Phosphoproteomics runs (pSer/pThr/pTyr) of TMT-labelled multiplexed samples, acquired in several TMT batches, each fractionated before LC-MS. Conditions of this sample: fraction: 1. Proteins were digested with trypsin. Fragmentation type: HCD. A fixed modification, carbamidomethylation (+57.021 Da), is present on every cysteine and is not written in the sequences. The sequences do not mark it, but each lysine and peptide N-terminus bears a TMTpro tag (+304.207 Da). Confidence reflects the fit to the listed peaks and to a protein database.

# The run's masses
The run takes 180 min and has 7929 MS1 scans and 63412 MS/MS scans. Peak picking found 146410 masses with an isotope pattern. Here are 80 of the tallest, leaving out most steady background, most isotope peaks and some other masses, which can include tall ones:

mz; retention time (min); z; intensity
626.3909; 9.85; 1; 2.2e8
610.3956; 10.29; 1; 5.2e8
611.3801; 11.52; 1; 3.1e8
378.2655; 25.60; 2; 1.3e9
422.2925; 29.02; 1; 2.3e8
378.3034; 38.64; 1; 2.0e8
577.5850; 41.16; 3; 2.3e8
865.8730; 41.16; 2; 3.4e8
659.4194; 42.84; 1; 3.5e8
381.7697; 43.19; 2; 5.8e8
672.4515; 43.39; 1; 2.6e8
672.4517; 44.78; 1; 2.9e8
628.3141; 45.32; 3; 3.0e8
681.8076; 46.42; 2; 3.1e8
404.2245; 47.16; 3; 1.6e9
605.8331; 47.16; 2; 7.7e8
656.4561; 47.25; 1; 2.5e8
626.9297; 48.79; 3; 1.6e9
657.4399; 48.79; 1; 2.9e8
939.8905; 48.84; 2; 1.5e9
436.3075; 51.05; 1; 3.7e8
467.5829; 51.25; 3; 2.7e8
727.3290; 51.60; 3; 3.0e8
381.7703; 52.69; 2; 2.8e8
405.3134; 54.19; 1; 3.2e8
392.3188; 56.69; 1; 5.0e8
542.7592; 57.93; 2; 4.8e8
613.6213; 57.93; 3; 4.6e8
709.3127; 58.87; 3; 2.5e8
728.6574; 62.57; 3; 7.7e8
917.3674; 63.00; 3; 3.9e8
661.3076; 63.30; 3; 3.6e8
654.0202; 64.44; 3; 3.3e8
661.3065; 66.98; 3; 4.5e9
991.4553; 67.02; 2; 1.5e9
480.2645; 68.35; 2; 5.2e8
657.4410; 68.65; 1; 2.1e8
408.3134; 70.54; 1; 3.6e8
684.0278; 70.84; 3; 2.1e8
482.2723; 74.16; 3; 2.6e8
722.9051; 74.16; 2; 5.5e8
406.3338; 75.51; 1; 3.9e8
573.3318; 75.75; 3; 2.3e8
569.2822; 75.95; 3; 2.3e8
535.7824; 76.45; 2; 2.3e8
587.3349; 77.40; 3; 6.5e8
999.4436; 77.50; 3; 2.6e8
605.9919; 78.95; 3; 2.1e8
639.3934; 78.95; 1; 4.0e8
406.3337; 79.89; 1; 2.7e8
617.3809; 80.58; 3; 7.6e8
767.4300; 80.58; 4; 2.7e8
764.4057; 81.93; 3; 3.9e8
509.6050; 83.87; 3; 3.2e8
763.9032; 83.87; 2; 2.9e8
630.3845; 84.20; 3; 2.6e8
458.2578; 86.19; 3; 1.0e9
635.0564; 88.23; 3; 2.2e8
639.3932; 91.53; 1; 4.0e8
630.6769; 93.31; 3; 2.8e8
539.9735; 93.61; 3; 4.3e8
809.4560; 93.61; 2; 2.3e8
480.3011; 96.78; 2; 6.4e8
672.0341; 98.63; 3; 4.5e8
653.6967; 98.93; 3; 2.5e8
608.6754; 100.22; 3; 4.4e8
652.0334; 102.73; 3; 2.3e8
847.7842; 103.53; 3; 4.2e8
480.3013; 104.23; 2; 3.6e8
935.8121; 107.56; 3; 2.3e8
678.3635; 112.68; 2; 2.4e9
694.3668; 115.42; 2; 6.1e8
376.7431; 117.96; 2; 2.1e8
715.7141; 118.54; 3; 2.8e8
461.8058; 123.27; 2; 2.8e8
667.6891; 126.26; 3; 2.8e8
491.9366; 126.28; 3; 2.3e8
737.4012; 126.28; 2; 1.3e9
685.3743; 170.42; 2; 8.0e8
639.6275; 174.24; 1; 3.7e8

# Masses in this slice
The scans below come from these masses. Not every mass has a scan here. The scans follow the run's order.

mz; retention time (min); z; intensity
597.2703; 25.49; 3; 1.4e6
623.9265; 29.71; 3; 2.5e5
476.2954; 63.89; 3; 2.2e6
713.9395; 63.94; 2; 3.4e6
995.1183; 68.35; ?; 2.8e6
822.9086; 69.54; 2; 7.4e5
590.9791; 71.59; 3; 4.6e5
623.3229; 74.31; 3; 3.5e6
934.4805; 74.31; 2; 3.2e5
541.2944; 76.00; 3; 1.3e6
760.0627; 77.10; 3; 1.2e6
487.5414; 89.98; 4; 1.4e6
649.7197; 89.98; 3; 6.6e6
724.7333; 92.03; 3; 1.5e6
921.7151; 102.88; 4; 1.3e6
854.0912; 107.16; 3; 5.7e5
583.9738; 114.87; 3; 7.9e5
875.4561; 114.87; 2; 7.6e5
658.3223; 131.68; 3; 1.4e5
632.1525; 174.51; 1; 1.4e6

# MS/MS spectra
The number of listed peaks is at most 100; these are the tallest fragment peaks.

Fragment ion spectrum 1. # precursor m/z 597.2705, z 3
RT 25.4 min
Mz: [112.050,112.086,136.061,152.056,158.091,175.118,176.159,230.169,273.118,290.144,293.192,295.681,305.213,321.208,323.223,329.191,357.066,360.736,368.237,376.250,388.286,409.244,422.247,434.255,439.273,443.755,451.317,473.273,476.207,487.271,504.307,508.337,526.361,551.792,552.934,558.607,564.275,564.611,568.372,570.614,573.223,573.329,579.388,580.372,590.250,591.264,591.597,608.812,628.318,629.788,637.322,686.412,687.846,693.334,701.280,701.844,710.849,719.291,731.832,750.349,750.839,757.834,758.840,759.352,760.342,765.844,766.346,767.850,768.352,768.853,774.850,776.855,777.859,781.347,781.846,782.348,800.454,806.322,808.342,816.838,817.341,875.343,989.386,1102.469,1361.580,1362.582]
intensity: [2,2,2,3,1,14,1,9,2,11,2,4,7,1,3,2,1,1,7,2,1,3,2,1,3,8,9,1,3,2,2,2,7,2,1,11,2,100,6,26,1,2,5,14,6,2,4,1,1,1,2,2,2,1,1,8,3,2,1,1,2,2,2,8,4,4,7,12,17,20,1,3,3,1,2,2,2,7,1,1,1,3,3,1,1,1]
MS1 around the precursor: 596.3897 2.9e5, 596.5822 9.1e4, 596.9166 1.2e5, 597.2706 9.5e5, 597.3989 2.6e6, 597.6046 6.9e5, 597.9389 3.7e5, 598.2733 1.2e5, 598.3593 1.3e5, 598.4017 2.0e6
Assignments:
Imm-R-NH3 112.09
y1-NH3+ 158.09
y1+ 175.12
y2-NH3+ 273.12
y2+ 290.14
b2++ 295.68
intact tag 305.21
b4++ 409.24
b1+ 434.26
b5-H3PO4++ 443.76
y4+ 476.21
b6-H3PO4++ 487.27
b7-H3PO4++ 551.79
precursor-H3PO4+++ 564.61
y5-NH3+ 573.22
b2-NH3+ 573.33
y5+ 590.25
precursor-H2O+++ 591.26
precursor-NH3+++ 591.60
b8-H3PO4++ 608.81
y11-H3PO4++ 629.79
b9-H3PO4++ 637.32
b3-NH3+ 686.41
y6-H2O+ 701.28
b10-H3PO4++ 701.84
y6+ 719.29
b10++ 750.84
b11-H3PO4++ 759.35
b4-NH3+ 800.45
y7+ 806.32
b11++ 808.34
y8-H3PO4+ 875.34
y9-H3PO4+ 989.39
y10-H3PO4+ 1102.47
Suggested sequence: ERLNS(ph)SENGEDR (0.98)

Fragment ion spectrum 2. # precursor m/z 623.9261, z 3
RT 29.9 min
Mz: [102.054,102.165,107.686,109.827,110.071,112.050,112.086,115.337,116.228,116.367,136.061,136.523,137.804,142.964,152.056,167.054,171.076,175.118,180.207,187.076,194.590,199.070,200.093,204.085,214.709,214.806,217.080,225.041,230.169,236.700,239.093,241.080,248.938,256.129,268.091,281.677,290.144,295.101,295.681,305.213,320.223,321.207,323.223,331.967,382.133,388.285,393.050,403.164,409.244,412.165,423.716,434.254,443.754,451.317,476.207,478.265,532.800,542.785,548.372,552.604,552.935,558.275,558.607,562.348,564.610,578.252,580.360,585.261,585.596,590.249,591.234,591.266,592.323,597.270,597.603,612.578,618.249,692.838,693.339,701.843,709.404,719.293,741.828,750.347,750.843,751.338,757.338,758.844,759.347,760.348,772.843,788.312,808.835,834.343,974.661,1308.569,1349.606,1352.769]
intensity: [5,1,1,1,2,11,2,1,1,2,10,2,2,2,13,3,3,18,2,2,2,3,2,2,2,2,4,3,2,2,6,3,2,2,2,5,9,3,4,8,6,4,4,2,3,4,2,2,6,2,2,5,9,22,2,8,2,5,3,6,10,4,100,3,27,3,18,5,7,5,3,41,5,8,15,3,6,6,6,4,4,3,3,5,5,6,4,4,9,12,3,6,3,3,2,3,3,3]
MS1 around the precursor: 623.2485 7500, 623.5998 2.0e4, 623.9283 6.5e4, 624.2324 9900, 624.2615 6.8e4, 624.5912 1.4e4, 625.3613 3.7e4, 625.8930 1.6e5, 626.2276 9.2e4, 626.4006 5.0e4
Compared with scan 1, this peptide measures about 79.97 Da heavier. The peaks in common include scan 1's b1+, b2++, b4++, y1+, y2+, y4+, y5+ and y6+.
Assignments:
Imm-E 102.05
Imm-R-NH3 112.09
y1+ 175.12
y2+ 290.14
b2++ 295.68
intact tag 305.21
b4++ 409.24
b1+ 434.25
b5-H3PO4++ 443.75
y4+ 476.21
y5+ 590.25
precursor-H3PO4+++ 591.27
precursor-NH3+++ 618.25
y6+ 719.29
b10-H3PO4++ 741.83
y7-H3PO4+ 788.31
Suggested sequence: ERLNS(ph)S(ph)ENGEDR (0.95)

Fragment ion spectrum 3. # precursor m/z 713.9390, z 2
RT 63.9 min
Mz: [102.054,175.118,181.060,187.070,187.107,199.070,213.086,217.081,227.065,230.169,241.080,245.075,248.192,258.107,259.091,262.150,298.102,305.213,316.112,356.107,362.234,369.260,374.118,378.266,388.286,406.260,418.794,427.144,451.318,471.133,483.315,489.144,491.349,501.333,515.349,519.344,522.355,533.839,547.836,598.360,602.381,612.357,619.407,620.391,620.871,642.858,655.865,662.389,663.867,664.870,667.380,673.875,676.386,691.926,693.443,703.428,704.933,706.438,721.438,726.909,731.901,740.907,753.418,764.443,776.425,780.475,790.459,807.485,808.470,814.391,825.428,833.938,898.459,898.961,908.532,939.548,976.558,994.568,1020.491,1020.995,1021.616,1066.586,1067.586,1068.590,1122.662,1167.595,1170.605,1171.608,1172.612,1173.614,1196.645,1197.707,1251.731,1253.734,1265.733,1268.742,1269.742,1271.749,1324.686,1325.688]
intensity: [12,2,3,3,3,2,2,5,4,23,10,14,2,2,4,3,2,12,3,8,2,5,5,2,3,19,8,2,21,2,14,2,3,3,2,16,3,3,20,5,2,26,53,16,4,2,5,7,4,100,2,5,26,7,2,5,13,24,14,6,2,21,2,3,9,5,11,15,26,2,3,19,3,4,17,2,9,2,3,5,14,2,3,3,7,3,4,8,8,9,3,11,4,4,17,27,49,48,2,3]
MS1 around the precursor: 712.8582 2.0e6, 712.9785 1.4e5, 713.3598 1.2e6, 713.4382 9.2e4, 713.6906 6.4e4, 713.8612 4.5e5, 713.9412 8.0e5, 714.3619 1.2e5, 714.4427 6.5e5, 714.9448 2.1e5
Assignments:
intact tag 305.21
a1+ 378.27
b1+ 406.26
y1+ 451.32
a2+ 491.35
b2-H2O+ 501.33
b2+ 519.34
y2+ 522.36
b3-H2O+ 602.38
y3+ 619.41
b3+ 620.39
a4+ 693.44
b4-H2O+ 703.43
precursor-H2O++ 704.93
y4+ 706.44
b4+ 721.44
a5+ 780.48
b5-H2O+ 790.46
y5+ 807.49
b5+ 808.47
y6+ 908.53
b7+ 976.56
y7+ 1021.62
Suggested sequence: TLTTSPAK (0.99)

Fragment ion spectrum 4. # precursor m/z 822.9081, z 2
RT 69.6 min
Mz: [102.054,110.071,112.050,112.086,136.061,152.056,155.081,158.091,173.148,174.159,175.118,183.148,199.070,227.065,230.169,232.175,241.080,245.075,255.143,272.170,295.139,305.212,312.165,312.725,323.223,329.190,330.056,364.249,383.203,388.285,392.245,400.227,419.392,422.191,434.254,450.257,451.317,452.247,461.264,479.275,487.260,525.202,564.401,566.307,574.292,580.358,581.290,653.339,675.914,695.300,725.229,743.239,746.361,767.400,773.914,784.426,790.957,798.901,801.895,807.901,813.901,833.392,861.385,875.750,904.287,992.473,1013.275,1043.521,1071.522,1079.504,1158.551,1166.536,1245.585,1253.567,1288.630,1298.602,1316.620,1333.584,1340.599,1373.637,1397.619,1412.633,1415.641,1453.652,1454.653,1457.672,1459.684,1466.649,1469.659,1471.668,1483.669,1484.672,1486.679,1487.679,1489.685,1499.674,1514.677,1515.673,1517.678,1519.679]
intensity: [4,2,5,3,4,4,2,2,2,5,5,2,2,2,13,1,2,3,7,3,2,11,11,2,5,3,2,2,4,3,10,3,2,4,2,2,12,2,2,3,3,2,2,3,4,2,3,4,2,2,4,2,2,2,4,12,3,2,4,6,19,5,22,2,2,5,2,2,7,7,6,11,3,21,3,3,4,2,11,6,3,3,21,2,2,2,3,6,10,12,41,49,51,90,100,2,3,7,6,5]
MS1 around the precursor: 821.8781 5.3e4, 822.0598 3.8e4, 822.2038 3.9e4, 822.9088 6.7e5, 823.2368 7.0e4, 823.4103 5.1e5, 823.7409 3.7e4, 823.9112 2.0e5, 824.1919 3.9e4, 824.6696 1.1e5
Assignments:
Imm-E 102.05
intact tag 305.21
a1+ 364.25
b1+ 392.25
y1+ 451.32
b2-H2O+ 461.26
b2+ 479.28
b3+ 566.31
y2+ 580.36
precursor-H3PO4++ 773.91
precursor-H2O++ 813.90
y6+ 1079.50
y7+ 1166.54
y8+ 1253.57
Suggested sequence: SSSAFNS(ph)EK (0.60)

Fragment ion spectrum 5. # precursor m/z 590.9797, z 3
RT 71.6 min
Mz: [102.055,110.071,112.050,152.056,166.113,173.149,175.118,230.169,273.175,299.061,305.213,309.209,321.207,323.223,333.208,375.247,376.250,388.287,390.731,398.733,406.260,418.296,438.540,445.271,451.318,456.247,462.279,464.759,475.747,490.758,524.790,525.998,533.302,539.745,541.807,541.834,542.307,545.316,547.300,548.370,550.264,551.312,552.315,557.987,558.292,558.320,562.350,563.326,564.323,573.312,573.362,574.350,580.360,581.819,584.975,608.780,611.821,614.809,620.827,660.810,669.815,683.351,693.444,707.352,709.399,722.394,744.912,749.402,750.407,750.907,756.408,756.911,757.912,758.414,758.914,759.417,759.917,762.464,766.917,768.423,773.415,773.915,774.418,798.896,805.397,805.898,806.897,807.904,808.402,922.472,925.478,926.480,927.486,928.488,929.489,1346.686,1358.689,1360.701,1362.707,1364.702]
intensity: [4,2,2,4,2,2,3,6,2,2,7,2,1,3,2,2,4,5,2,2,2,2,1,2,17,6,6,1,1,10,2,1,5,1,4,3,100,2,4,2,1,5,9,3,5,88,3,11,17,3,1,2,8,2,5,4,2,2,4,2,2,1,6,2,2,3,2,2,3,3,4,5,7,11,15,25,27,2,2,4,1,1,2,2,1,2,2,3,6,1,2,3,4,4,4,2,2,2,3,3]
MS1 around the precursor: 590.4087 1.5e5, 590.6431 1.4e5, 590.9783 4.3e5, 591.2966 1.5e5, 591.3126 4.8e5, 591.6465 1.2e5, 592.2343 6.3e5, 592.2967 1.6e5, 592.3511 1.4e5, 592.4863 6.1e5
Assignments:
Imm-E 102.06
intact tag 305.21
b4++ 398.73
b1+ 406.26
y1+ 451.32
b5++ 456.25
b6-H3PO4++ 490.76
b6++ 539.75
b7-H3PO4++ 547.30
precursor-H3PO4+++ 558.32
y2-H2O+ 562.35
y2+ 580.36
precursor-H2O+++ 584.98
b8-H3PO4++ 611.82
b8++ 660.81
y3+ 693.44
y4-H3PO4+ 762.46
Suggested sequence: TFSRDS(ph)LEK (0.85)

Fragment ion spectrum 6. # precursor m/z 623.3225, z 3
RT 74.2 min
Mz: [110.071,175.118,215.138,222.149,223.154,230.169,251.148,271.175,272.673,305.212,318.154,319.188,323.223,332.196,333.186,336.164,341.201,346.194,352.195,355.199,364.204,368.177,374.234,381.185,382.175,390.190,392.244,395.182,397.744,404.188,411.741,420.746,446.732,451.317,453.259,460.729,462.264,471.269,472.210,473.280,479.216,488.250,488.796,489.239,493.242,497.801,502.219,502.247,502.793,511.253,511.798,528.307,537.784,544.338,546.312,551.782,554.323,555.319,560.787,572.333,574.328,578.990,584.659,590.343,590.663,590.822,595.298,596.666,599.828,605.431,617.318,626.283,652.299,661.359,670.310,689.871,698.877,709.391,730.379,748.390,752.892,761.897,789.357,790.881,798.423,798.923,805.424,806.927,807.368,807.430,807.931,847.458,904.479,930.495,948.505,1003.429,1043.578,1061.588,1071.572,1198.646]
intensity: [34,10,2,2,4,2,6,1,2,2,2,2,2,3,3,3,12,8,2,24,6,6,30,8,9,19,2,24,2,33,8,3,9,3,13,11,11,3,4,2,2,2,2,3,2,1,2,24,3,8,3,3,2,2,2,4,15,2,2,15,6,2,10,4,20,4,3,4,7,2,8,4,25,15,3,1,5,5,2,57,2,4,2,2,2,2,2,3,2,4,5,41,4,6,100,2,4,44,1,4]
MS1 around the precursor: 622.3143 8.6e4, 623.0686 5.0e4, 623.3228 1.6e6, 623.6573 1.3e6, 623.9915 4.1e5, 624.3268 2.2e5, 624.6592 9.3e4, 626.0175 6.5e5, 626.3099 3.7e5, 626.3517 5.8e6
Assignments:
Imm-H 110.07
y1+ 175.12
int LT 215.14
int HL-CO 223.15
int HL 251.15
y2-NH3+ 271.18
intact tag 305.21
int PTH-H2O 318.15
int PTH 336.16
int THL 352.20
b4-H3PO4++ 355.20
b4-H2O++ 395.18
b4++ 404.19
b5-H3PO4++ 411.74
b5++ 460.73
b6-H3PO4++ 462.26
b1+ 472.21
y4+ 473.28
b6-H2O++ 502.25
b6++ 511.25
b7-H3PO4++ 511.80
b7-H2O++ 551.78
b8-H3PO4++ 555.32
b7++ 560.79
b3-H3PO4+ 572.33
y5+ 574.33
precursor-H3PO4+++ 590.66
y11-H2O++ 590.82
b8-H2O++ 595.30
y11++ 599.83
precursor-H2O+++ 617.32
b3-H2O+ 652.30
y6+ 661.36
b3+ 670.31
y13-H2O++ 689.87
y13++ 698.88
b4-H3PO4+ 709.39
y7-H2O+ 730.38
y7+ 748.39
b4-H2O+ 789.36
b12++ 790.88
b4+ 807.37
y8+ 847.46
y9-H2O+ 930.50
y9+ 948.51
y10-H2O+ 1043.58
y10+ 1061.59
y11+ 1198.65
Suggested sequence: S(ph)PTHLTVSSTNALR (0.99)

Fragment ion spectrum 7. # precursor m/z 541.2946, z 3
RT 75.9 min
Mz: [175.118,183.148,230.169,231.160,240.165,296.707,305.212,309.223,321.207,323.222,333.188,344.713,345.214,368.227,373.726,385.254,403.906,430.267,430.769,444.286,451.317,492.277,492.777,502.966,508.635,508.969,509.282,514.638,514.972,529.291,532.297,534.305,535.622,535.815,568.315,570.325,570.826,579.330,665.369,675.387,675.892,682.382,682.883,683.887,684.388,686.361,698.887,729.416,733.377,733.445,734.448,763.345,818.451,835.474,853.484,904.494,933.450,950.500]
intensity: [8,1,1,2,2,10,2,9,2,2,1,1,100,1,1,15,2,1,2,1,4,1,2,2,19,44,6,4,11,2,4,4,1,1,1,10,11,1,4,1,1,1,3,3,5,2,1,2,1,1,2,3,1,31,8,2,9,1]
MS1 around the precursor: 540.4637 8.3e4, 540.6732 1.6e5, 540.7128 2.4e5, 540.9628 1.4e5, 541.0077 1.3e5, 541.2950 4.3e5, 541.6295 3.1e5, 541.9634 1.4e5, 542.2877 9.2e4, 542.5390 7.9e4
Assignments:
y1+ 175.12
b1++ 231.16
intact tag 305.21
y6-H3PO4++ 333.19
b3++ 345.21
y3-NH3+ 368.23
b4++ 373.73
y3+ 385.25
b5++ 430.27
b5++ M+1 430.77
precursor-H3PO4+++ 508.64
y10-H3PO4++ 532.30
precursor-NH3+++ 535.62
b7++ 535.82
y5-H3PO4+ 568.32
b8-H3PO4++ 570.33
b8-H3PO4++ M+1 570.83
y6-H3PO4+ 665.37
b10-H3PO4++ 675.39
b10-H3PO4++ M+1 675.89
b4-NH3+ 729.42
y6+ 763.35
y8-H3PO4+ 835.47
y8+ 933.45
y9-H3PO4+ 950.50
Suggested sequence: RLDGLPNS(ph)PIR (0.99)

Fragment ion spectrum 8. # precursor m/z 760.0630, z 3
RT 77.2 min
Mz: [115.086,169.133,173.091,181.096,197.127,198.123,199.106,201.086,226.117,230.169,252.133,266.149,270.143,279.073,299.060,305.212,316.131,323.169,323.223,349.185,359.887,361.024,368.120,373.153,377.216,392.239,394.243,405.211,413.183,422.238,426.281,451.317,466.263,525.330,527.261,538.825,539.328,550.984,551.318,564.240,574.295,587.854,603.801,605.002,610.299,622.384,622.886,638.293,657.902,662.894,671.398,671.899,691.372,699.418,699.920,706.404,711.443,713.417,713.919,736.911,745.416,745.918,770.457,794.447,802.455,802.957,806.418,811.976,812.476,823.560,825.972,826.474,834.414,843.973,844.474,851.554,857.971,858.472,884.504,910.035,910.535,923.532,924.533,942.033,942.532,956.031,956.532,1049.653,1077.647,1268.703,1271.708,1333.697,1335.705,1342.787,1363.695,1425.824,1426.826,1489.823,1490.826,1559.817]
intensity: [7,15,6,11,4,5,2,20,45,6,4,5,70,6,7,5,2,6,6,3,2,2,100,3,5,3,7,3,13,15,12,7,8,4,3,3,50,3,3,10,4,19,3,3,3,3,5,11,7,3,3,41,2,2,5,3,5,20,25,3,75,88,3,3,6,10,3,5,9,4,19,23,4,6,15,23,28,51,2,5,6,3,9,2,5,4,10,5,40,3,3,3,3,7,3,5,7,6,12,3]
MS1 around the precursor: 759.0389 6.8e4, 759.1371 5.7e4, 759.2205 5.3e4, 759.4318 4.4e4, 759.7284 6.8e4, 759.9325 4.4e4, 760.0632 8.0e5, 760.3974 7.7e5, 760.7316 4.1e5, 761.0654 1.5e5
Assignments:
int PV-CO 169.13
y2-H3PO4+ 173.09
int PV 197.13
int PQ-CO 198.12
int PQ 226.12
int PPA 266.15
y3-H3PO4+ 270.14
int PT(ph) 279.07
intact tag 305.21
int PAM(ox) 316.13
int PQP 323.17
y3+ 368.12
int M(ox)PQ 373.15
int PPAM(ox) 413.18
int PQPV 422.24
b3++ 426.28
y5-H3PO4+ 466.26
b5++ 539.33
y5+ 564.24
b6++ 587.85
int PPAM(ox)PQ 638.29
b8-H2O++ 662.89
b8++ 671.90
y7-H3PO4+ 691.37
b9++ 745.42
b9++ M+1 745.92
a3+ 823.56
b3+ 851.55
b11++ 857.97
b11++ M+1 858.47
b13++ 956.03
a5+ 1049.65
b5+ 1077.65
b8+ 1342.79
b9-CH4SO+ 1425.82
b9-CH4SO+ M+1 1426.83
b9+ 1489.82
Suggested sequence: GGKPEPPAM(ox)PQPVPT(ph)A (0.99)

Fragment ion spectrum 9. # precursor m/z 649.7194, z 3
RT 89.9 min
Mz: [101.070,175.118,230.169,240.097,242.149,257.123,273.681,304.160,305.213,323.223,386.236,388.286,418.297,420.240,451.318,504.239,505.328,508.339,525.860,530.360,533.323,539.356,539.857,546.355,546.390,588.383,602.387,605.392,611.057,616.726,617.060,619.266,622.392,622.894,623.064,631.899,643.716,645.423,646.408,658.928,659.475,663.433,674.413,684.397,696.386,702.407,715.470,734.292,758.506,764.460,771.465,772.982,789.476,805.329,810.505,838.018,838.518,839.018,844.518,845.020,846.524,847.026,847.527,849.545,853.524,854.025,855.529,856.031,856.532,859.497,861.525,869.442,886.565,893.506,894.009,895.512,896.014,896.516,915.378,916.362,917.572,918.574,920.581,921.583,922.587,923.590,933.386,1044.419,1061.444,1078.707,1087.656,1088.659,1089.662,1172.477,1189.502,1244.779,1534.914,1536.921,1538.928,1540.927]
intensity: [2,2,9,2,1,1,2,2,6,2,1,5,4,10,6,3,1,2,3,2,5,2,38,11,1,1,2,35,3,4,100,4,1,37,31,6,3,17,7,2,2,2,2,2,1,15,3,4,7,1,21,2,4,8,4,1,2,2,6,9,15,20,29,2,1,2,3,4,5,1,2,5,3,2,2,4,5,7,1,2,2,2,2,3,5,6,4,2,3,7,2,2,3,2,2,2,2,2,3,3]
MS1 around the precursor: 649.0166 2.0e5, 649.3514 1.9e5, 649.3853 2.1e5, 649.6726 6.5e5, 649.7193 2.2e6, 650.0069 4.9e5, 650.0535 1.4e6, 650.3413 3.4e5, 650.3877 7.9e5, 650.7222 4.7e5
Assignments:
intact tag 305.21
y5-H3PO4++ 386.24
b1+ 420.24
y1+ 451.32
a2+ 505.33
y2+ 508.34
int KP 530.36
b2+ 533.32
b4++ 539.86
int LK 546.39
b5++ 588.38
y6-H3PO4++ 602.39
y3+ 605.39
precursor-H3PO4+++ 617.06
b6-H3PO4++ 622.89
precursor-H2O+++ 643.72
b3+ 646.41
y7-H3PO4++ 658.93
int ILK 659.48
y4-H3PO4+ 674.41
y8-H3PO4++ 715.47
y8++ 764.46
y5-H3PO4+ 771.47
y5+ 869.44
b4+ 1078.71
b6-H3PO4+ 1244.78
Suggested sequence: DILKPS(ph)PGK (0.99)

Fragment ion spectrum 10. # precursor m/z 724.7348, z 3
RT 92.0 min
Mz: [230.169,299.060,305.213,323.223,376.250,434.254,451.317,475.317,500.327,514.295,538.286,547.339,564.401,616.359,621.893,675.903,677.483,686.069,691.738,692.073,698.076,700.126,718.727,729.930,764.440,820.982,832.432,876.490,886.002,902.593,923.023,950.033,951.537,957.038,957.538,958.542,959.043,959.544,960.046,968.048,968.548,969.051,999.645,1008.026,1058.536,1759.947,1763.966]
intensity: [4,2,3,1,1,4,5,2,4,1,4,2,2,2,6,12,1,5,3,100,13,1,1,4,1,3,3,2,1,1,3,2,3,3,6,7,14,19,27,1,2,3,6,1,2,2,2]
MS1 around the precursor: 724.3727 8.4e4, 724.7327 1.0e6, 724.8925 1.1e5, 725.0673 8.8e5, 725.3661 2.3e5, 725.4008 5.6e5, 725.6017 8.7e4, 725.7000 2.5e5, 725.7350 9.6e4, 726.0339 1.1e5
Assignments:
intact tag 305.21
b1+ 434.25
y1+ 451.32
y6++ 500.33
b7-H3PO4++ 538.29
b2+ 547.34
y2+ 564.40
b3-H3PO4+ 616.36
y8++ 621.89
y3+ 677.48
precursor-H3PO4+++ 692.07
precursor-H2O+++ 718.73
y10++ 729.93
y11-H3PO4++ 764.44
y12-H3PO4++ 820.98
b5-H3PO4+ 832.43
y5+ 902.59
y6+ 999.65
Suggested sequence: EIS(ph)SESRPPQILK (0.95)

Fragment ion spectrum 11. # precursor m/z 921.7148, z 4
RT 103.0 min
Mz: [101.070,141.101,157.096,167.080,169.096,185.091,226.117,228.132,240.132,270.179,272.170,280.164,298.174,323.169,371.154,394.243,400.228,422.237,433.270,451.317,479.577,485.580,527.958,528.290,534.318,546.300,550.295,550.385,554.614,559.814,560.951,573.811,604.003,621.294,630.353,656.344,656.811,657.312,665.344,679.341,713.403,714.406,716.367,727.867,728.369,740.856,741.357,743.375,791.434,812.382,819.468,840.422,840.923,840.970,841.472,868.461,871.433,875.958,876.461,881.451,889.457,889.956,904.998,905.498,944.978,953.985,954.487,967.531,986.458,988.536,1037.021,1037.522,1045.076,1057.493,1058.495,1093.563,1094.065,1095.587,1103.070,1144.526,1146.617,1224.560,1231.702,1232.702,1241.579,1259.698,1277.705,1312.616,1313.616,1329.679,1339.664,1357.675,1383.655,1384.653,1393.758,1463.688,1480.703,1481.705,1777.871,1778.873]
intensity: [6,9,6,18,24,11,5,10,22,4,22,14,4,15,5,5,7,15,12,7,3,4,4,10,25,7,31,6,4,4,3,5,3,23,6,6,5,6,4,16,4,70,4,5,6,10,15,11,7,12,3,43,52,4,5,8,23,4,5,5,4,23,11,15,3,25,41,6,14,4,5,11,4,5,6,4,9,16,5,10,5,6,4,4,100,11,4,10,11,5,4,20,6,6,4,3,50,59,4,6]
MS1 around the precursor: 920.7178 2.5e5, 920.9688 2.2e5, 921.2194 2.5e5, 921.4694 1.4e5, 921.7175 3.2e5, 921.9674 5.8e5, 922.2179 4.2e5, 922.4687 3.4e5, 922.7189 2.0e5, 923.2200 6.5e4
Assignments:
Imm-Q 101.07
int PA-CO 141.10
int PS-CO 157.10
int PS-H2O 167.08
int PA 169.10
int PS 185.09
int PQ 226.12
int QV 228.13
int PAA 240.13
y2+ 272.17
int PSL-H2O 280.16
int PSL 298.17
int PPQ 323.17
int PSAD 371.15
y3+ 400.23
int PPQV 422.24
b1+ 433.27
y4+ 528.29
b2+ 534.32
int PPTHL 546.30
int PPQVQ 550.30
b8-H3PO4++ 573.81
y11++ 621.29
b9-H3PO4++ 630.35
y5+ 656.34
y12++ 656.81
y12++ M+1 657.31
b9++ 679.34
b4-H3PO4+ 714.41
b10++ 727.87
b10++ M+1 728.37
y14++ 740.86
y14++ M+1 741.36
y6+ 743.38
b12-H3PO4++ 791.43
b4+ 812.38
b12++ 840.42
b12++ M+1 840.92
b13-H3PO4++ 840.97
b13-H3PO4++ M+1 841.47
y7+ 871.43
b13-NH3++ 881.45
b13++ 889.96
b14-H3PO4++ 905.00
b14-H3PO4++ M+1 905.50
b14-H2O++ 944.98
b14++ 953.99
b14++ M+1 954.49
y8+ 986.46
b16-H2O++ 1037.02
b16-NH3++ 1037.52
y9+ 1057.49
y9+ M+1 1058.50
b17-H2O++ 1093.56
b17-NH3++ 1094.07
y10+ 1144.53
b8-H3PO4+ 1146.62
y11-NH3+ 1224.56
y11+ 1241.58
b9-H3PO4+ 1259.70
y12+ 1312.62
y12+ M+1 1313.62
a9+ 1329.68
b9+ 1357.68
y13+ 1383.66
y13+ M+1 1384.65
y14-NH3+ 1463.69
y14+ 1480.70
y14+ M+1 1481.71
y17+ 1777.87
y17+ M+1 1778.87
Suggested sequence: QTPT(ph)PPTHLPPQVQPSLPAAPSADQSQQQPR (0.90)

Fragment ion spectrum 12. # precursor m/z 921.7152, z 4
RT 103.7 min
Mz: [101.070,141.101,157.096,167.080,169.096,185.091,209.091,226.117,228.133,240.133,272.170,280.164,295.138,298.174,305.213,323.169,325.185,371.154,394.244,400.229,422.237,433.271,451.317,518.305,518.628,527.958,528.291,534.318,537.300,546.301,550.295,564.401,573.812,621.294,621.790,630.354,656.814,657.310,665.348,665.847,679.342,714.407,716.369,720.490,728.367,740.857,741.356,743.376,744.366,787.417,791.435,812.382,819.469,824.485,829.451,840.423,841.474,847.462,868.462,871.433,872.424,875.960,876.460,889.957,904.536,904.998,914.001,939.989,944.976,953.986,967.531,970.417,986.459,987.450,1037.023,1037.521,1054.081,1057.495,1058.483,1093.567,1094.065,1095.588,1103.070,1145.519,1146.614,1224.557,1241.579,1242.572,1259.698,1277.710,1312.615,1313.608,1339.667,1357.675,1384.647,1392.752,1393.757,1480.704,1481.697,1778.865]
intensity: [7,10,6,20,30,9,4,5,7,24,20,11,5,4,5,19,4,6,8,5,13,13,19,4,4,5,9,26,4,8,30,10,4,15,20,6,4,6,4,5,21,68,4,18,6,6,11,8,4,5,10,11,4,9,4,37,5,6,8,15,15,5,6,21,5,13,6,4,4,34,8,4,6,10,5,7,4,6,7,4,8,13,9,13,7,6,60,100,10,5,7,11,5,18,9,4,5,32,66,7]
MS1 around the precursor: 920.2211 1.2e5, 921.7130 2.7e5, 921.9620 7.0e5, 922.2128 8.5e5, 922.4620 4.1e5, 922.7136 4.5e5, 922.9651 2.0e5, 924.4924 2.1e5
The same precursor as scan 11. The peaks in common include that scan's y8+, y9+, y11+, y11++, y12+, y12++, y14+ and y14++.
Assignments:
Imm-Q 101.07
int PA-CO 141.10
int PS-CO 157.10
int PS-H2O 167.08
int PA 169.10
int PS 185.09
int PQ 226.12
int QV 228.13
int PAA 240.13
y2+ 272.17
int PSL-H2O 280.16
int PSL 298.17
intact tag 305.21
int PPQ 323.17
int PQV 325.19
int PSAD 371.15
y3+ 400.23
int PPQV 422.24
b1+ 433.27
y4+ 528.29
b2+ 534.32
int PSLPAA 537.30
int PPTHL 546.30
int PPQVQ 550.30
b8-H3PO4++ 573.81
y11++ 621.29
y11++ M+1 621.79
b9-H3PO4++ 630.35
y12++ 656.81
b9++ 679.34
b4-H3PO4+ 714.41
y14++ 740.86
y14++ M+1 741.36
y6+ 743.38
b12-H3PO4++ 791.44
b4+ 812.38
b12++ 840.42
y7+ 871.43
b13++ 889.96
b14-H3PO4++ 905.00
b14-H2O++ 944.98
b14++ 953.99
y8+ 986.46
b16-H2O++ 1037.02
b16-NH3++ 1037.52
y9+ 1057.50
b17-H2O++ 1093.57
b17-NH3++ 1094.07
b8-H3PO4+ 1146.61
y11-NH3+ 1224.56
y11+ 1241.58
b9-H3PO4+ 1259.70
y12+ 1312.62
y12+ M+1 1313.61
y25++ 1339.67
b9+ 1357.68
y14+ 1480.70
Suggested sequence: QTPT(ph)PPTHLPPQVQPSLPAAPSADQSQQQPR (0.90)

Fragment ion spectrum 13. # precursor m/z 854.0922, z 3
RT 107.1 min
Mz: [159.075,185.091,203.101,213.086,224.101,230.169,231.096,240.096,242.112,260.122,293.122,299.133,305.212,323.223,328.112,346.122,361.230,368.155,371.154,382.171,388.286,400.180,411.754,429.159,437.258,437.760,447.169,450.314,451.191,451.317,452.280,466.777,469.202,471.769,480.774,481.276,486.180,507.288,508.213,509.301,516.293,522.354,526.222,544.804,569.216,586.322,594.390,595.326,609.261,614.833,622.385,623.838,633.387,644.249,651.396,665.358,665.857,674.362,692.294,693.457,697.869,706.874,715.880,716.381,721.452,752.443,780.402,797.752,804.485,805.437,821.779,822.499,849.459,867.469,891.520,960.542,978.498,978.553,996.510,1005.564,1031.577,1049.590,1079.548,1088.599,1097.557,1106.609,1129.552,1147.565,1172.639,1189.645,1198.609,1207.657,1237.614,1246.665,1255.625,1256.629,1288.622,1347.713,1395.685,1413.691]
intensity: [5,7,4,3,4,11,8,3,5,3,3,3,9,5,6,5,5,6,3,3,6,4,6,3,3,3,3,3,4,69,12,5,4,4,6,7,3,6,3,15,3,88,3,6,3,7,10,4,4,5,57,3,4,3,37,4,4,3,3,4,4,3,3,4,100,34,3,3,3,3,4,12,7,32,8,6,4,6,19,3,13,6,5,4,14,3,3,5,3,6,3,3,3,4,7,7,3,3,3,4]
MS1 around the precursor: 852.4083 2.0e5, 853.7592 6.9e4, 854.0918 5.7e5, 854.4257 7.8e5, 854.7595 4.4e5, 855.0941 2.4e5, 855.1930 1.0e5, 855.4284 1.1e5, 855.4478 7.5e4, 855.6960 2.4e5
Assignments:
int SA 159.08
int TT-H2O 185.09
int TT 203.10
int TE-H2O 213.09
int TE 231.10
int TGT-H2O 242.11
int TGT 260.12
intact tag 305.21
int TED-H2O 328.11
int TED 346.12
int TTED 447.17
y1+ 451.32
b1+ 452.28
b2+ 509.30
y2+ 522.35
a3+ 594.39
b3+ 622.39
y3-H2O+ 633.39
y3+ 651.40
a4+ 693.46
b4+ 721.45
y4+ 752.44
b5-H2O+ 804.49
b5+ 822.50
y5-H2O+ 849.46
y5+ 867.47
b6-H3PO4+ 891.52
y6-H2O+ 978.50
b7-H3PO4+ 978.55
y6+ 996.51
b8-H3PO4+ 1049.59
y7-H2O+ 1079.55
y7+ 1097.56
b9-H3PO4+ 1106.61
b8-H2O+ 1129.55
b8+ 1147.57
y8+ 1198.61
b10-H3PO4+ 1207.66
y9-H2O+ 1237.61
y9+ 1255.63
y9+ M+1 1256.63
y11-H2O+ 1395.69
y11+ 1413.69
Suggested sequence: FGIVTS(ph)SAGTGTTEDTEAK (0.85) or FGIVTSS(ph)AGTGTTEDTEAK (0.15)
The fragments leave the site open.

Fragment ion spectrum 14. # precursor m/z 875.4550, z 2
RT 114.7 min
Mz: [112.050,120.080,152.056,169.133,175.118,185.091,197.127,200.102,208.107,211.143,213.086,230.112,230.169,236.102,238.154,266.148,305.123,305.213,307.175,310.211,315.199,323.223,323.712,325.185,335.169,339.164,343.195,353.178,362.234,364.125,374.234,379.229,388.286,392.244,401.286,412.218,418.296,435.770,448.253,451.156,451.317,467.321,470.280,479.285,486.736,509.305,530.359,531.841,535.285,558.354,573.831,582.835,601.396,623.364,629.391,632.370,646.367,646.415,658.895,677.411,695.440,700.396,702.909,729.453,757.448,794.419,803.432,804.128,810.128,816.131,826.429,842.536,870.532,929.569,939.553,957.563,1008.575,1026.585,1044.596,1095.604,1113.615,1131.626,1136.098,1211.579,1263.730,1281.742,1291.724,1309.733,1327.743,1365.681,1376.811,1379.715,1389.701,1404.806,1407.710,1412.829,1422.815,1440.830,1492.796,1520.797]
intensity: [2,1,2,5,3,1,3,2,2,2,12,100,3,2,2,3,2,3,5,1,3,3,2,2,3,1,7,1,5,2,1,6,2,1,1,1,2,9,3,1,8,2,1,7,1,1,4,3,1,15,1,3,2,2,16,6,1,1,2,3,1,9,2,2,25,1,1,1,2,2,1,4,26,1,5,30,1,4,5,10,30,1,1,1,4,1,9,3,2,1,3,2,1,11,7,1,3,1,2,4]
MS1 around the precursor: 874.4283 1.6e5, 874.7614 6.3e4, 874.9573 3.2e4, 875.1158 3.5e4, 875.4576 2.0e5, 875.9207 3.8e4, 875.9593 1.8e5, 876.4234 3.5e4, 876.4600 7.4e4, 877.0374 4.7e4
Assignments:
int PV-CO 169.13
int PV 197.13
int AQ 200.10
int LP 211.14
y2-NH3+ 213.09
y2+ 230.11
intact tag 305.21
int PVL 310.21
y3-H2O+ 325.19
y3+ 343.20
b1+ 362.23
int S(ph)PV 364.13
int SS(ph)PV 451.16
int PVAQL 509.31
a3+ 530.36
b3+ 558.35
a4+ 601.40
b4+ 629.39
a5+ 729.45
b5+ 757.45
a6+ 842.54
b6+ 870.53
a7+ 929.57
b7-H2O+ 939.55
b7+ 957.56
b8-H2O+ 1026.59
b8+ 1044.60
b9-H3PO4+ 1113.62
b11-H3PO4+ 1309.73
a11+ 1379.72
b11-H2O+ 1389.70
b11+ 1407.71
b12-H3PO4+ 1422.82
a12+ 1492.80
b12+ 1520.80
Suggested sequence: GPVAQLSSS(ph)PVLPN (0.99)

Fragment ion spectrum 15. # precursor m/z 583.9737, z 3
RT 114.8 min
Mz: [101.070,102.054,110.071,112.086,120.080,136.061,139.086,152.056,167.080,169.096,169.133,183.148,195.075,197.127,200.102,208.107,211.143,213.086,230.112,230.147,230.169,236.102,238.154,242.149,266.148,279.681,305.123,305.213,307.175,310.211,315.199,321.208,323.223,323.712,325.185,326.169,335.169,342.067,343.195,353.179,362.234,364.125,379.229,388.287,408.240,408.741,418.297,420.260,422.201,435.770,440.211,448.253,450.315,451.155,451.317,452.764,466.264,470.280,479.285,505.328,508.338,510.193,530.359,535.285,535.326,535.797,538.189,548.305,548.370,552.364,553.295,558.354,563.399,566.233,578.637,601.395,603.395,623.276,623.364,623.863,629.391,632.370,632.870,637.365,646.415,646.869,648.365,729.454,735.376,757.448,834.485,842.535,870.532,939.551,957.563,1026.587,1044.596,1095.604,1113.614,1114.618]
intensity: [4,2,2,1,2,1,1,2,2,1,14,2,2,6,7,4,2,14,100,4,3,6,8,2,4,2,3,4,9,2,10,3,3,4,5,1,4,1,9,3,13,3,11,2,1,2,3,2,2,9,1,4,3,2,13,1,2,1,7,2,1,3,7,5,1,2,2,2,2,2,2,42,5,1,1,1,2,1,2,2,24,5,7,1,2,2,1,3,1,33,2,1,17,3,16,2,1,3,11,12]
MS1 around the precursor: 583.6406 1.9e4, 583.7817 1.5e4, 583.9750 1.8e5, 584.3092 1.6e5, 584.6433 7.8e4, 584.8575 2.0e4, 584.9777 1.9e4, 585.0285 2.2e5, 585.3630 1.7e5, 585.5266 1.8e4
The same neutral mass as scan 14, at another charge and at about the same time. Shared peaks include scan 14's b3+, b4+, b5+, b6+, b7+, b8+, y2+ and y3+.
Assignments:
Imm-Q 101.07
int PV-CO 169.13
int LP-CO 183.15
int PV 197.13
int AQ 200.10
int LP 211.14
y2-NH3+ 213.09
y2+ 230.11
int QL 242.15
intact tag 305.21
int PVL 310.21
y3-H2O+ 325.19
y3-NH3+ 326.17
int SSS(ph) 342.07
y3+ 343.20
b1+ 362.23
int S(ph)PV 364.13
int SS(ph)PV 451.16
a3+ 530.36
b3+ 558.35
a4+ 601.40
b4+ 629.39
a5+ 729.45
b5+ 757.45
a6+ 842.54
b6+ 870.53
b7-H2O+ 939.55
b7+ 957.56
b8-H2O+ 1026.59
b8+ 1044.60
b9-H3PO4+ 1113.61
b9-H3PO4+ M+1 1114.62
Suggested sequence: GPVAQLSSS(ph)PVLPN (0.98)

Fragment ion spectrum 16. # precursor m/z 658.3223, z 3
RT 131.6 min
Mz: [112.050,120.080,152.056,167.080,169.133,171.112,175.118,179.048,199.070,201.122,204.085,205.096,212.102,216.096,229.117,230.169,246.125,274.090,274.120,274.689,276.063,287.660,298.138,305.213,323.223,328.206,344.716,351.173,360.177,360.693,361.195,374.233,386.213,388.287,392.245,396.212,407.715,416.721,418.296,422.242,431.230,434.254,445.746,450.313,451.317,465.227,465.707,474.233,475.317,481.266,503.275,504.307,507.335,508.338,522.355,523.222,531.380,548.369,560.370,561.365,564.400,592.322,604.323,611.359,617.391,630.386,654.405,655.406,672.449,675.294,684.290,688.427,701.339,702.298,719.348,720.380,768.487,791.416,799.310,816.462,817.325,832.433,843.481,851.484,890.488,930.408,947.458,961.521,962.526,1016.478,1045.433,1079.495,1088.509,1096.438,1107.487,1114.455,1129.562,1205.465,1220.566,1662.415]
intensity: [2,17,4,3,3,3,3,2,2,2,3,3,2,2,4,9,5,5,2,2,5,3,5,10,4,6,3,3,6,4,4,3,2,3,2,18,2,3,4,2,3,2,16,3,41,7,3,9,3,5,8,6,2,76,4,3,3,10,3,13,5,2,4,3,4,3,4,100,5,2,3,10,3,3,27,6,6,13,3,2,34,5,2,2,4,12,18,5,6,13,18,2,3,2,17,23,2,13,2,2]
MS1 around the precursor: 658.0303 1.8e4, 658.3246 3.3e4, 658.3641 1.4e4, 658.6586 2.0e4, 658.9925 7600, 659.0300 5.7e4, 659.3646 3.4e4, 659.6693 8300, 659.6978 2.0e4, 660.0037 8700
Assignments:
Imm-F 120.08
int DL-CO 201.12
int FG 205.10
int DL 229.12
int CI-CO 246.13
int CI 274.12
int DC 276.06
intact tag 305.21
y3++ 328.21
y1+ 451.32
b2-H3PO4+ 503.28
y2+ 508.34
b3-H3PO4+ 604.32
y3+ 655.41
b3-H2O+ 684.29
b3+ 702.30
b4-H3PO4+ 719.35
y4+ 768.49
b4-H2O+ 799.31
b4+ 817.33
b5-H3PO4+ 832.43
b5+ 930.41
b6-H3PO4+ 947.46
b6+ 1045.43
b7-H3PO4+ 1107.49
b7+ 1205.47
b8-H3PO4+ 1220.57
Suggested sequence: S(ph)ETDLDCIFGK (0.85) or SET(ph)DLDCIFGK (0.05)
The fragments leave the site open.

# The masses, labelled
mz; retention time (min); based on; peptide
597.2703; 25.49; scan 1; ERLNS(ph)SENGEDR
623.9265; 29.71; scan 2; ERLNS(ph)S(ph)ENGEDR
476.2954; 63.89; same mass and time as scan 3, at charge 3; TLTTSPAK
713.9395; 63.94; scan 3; TLTTSPAK
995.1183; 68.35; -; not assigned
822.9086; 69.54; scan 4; SSSAFNS(ph)EK (uncertain)
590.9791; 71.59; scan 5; TFSRDS(ph)LEK
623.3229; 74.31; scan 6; S(ph)PTHLTVSSTNALR
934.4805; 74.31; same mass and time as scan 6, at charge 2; S(ph)PTHLTVSSTNALR
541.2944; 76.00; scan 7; RLDGLPNS(ph)PIR
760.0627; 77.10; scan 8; GGKPEPPAM(ox)PQPVPT(ph)A
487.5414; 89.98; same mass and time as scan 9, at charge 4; DILKPS(ph)PGK
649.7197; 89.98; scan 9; DILKPS(ph)PGK
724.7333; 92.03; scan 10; EIS(ph)SESRPPQILK
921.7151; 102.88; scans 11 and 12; QTPT(ph)PPTHLPPQVQPSLPAAPSADQSQQQPR
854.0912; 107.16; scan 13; FGIVTS(ph)SAGTGTTEDTEAK (site uncertain)
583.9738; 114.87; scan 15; GPVAQLSSS(ph)PVLPN
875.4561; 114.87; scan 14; GPVAQLSSS(ph)PVLPN
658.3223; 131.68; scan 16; S(ph)ETDLDCIFGK (site uncertain)
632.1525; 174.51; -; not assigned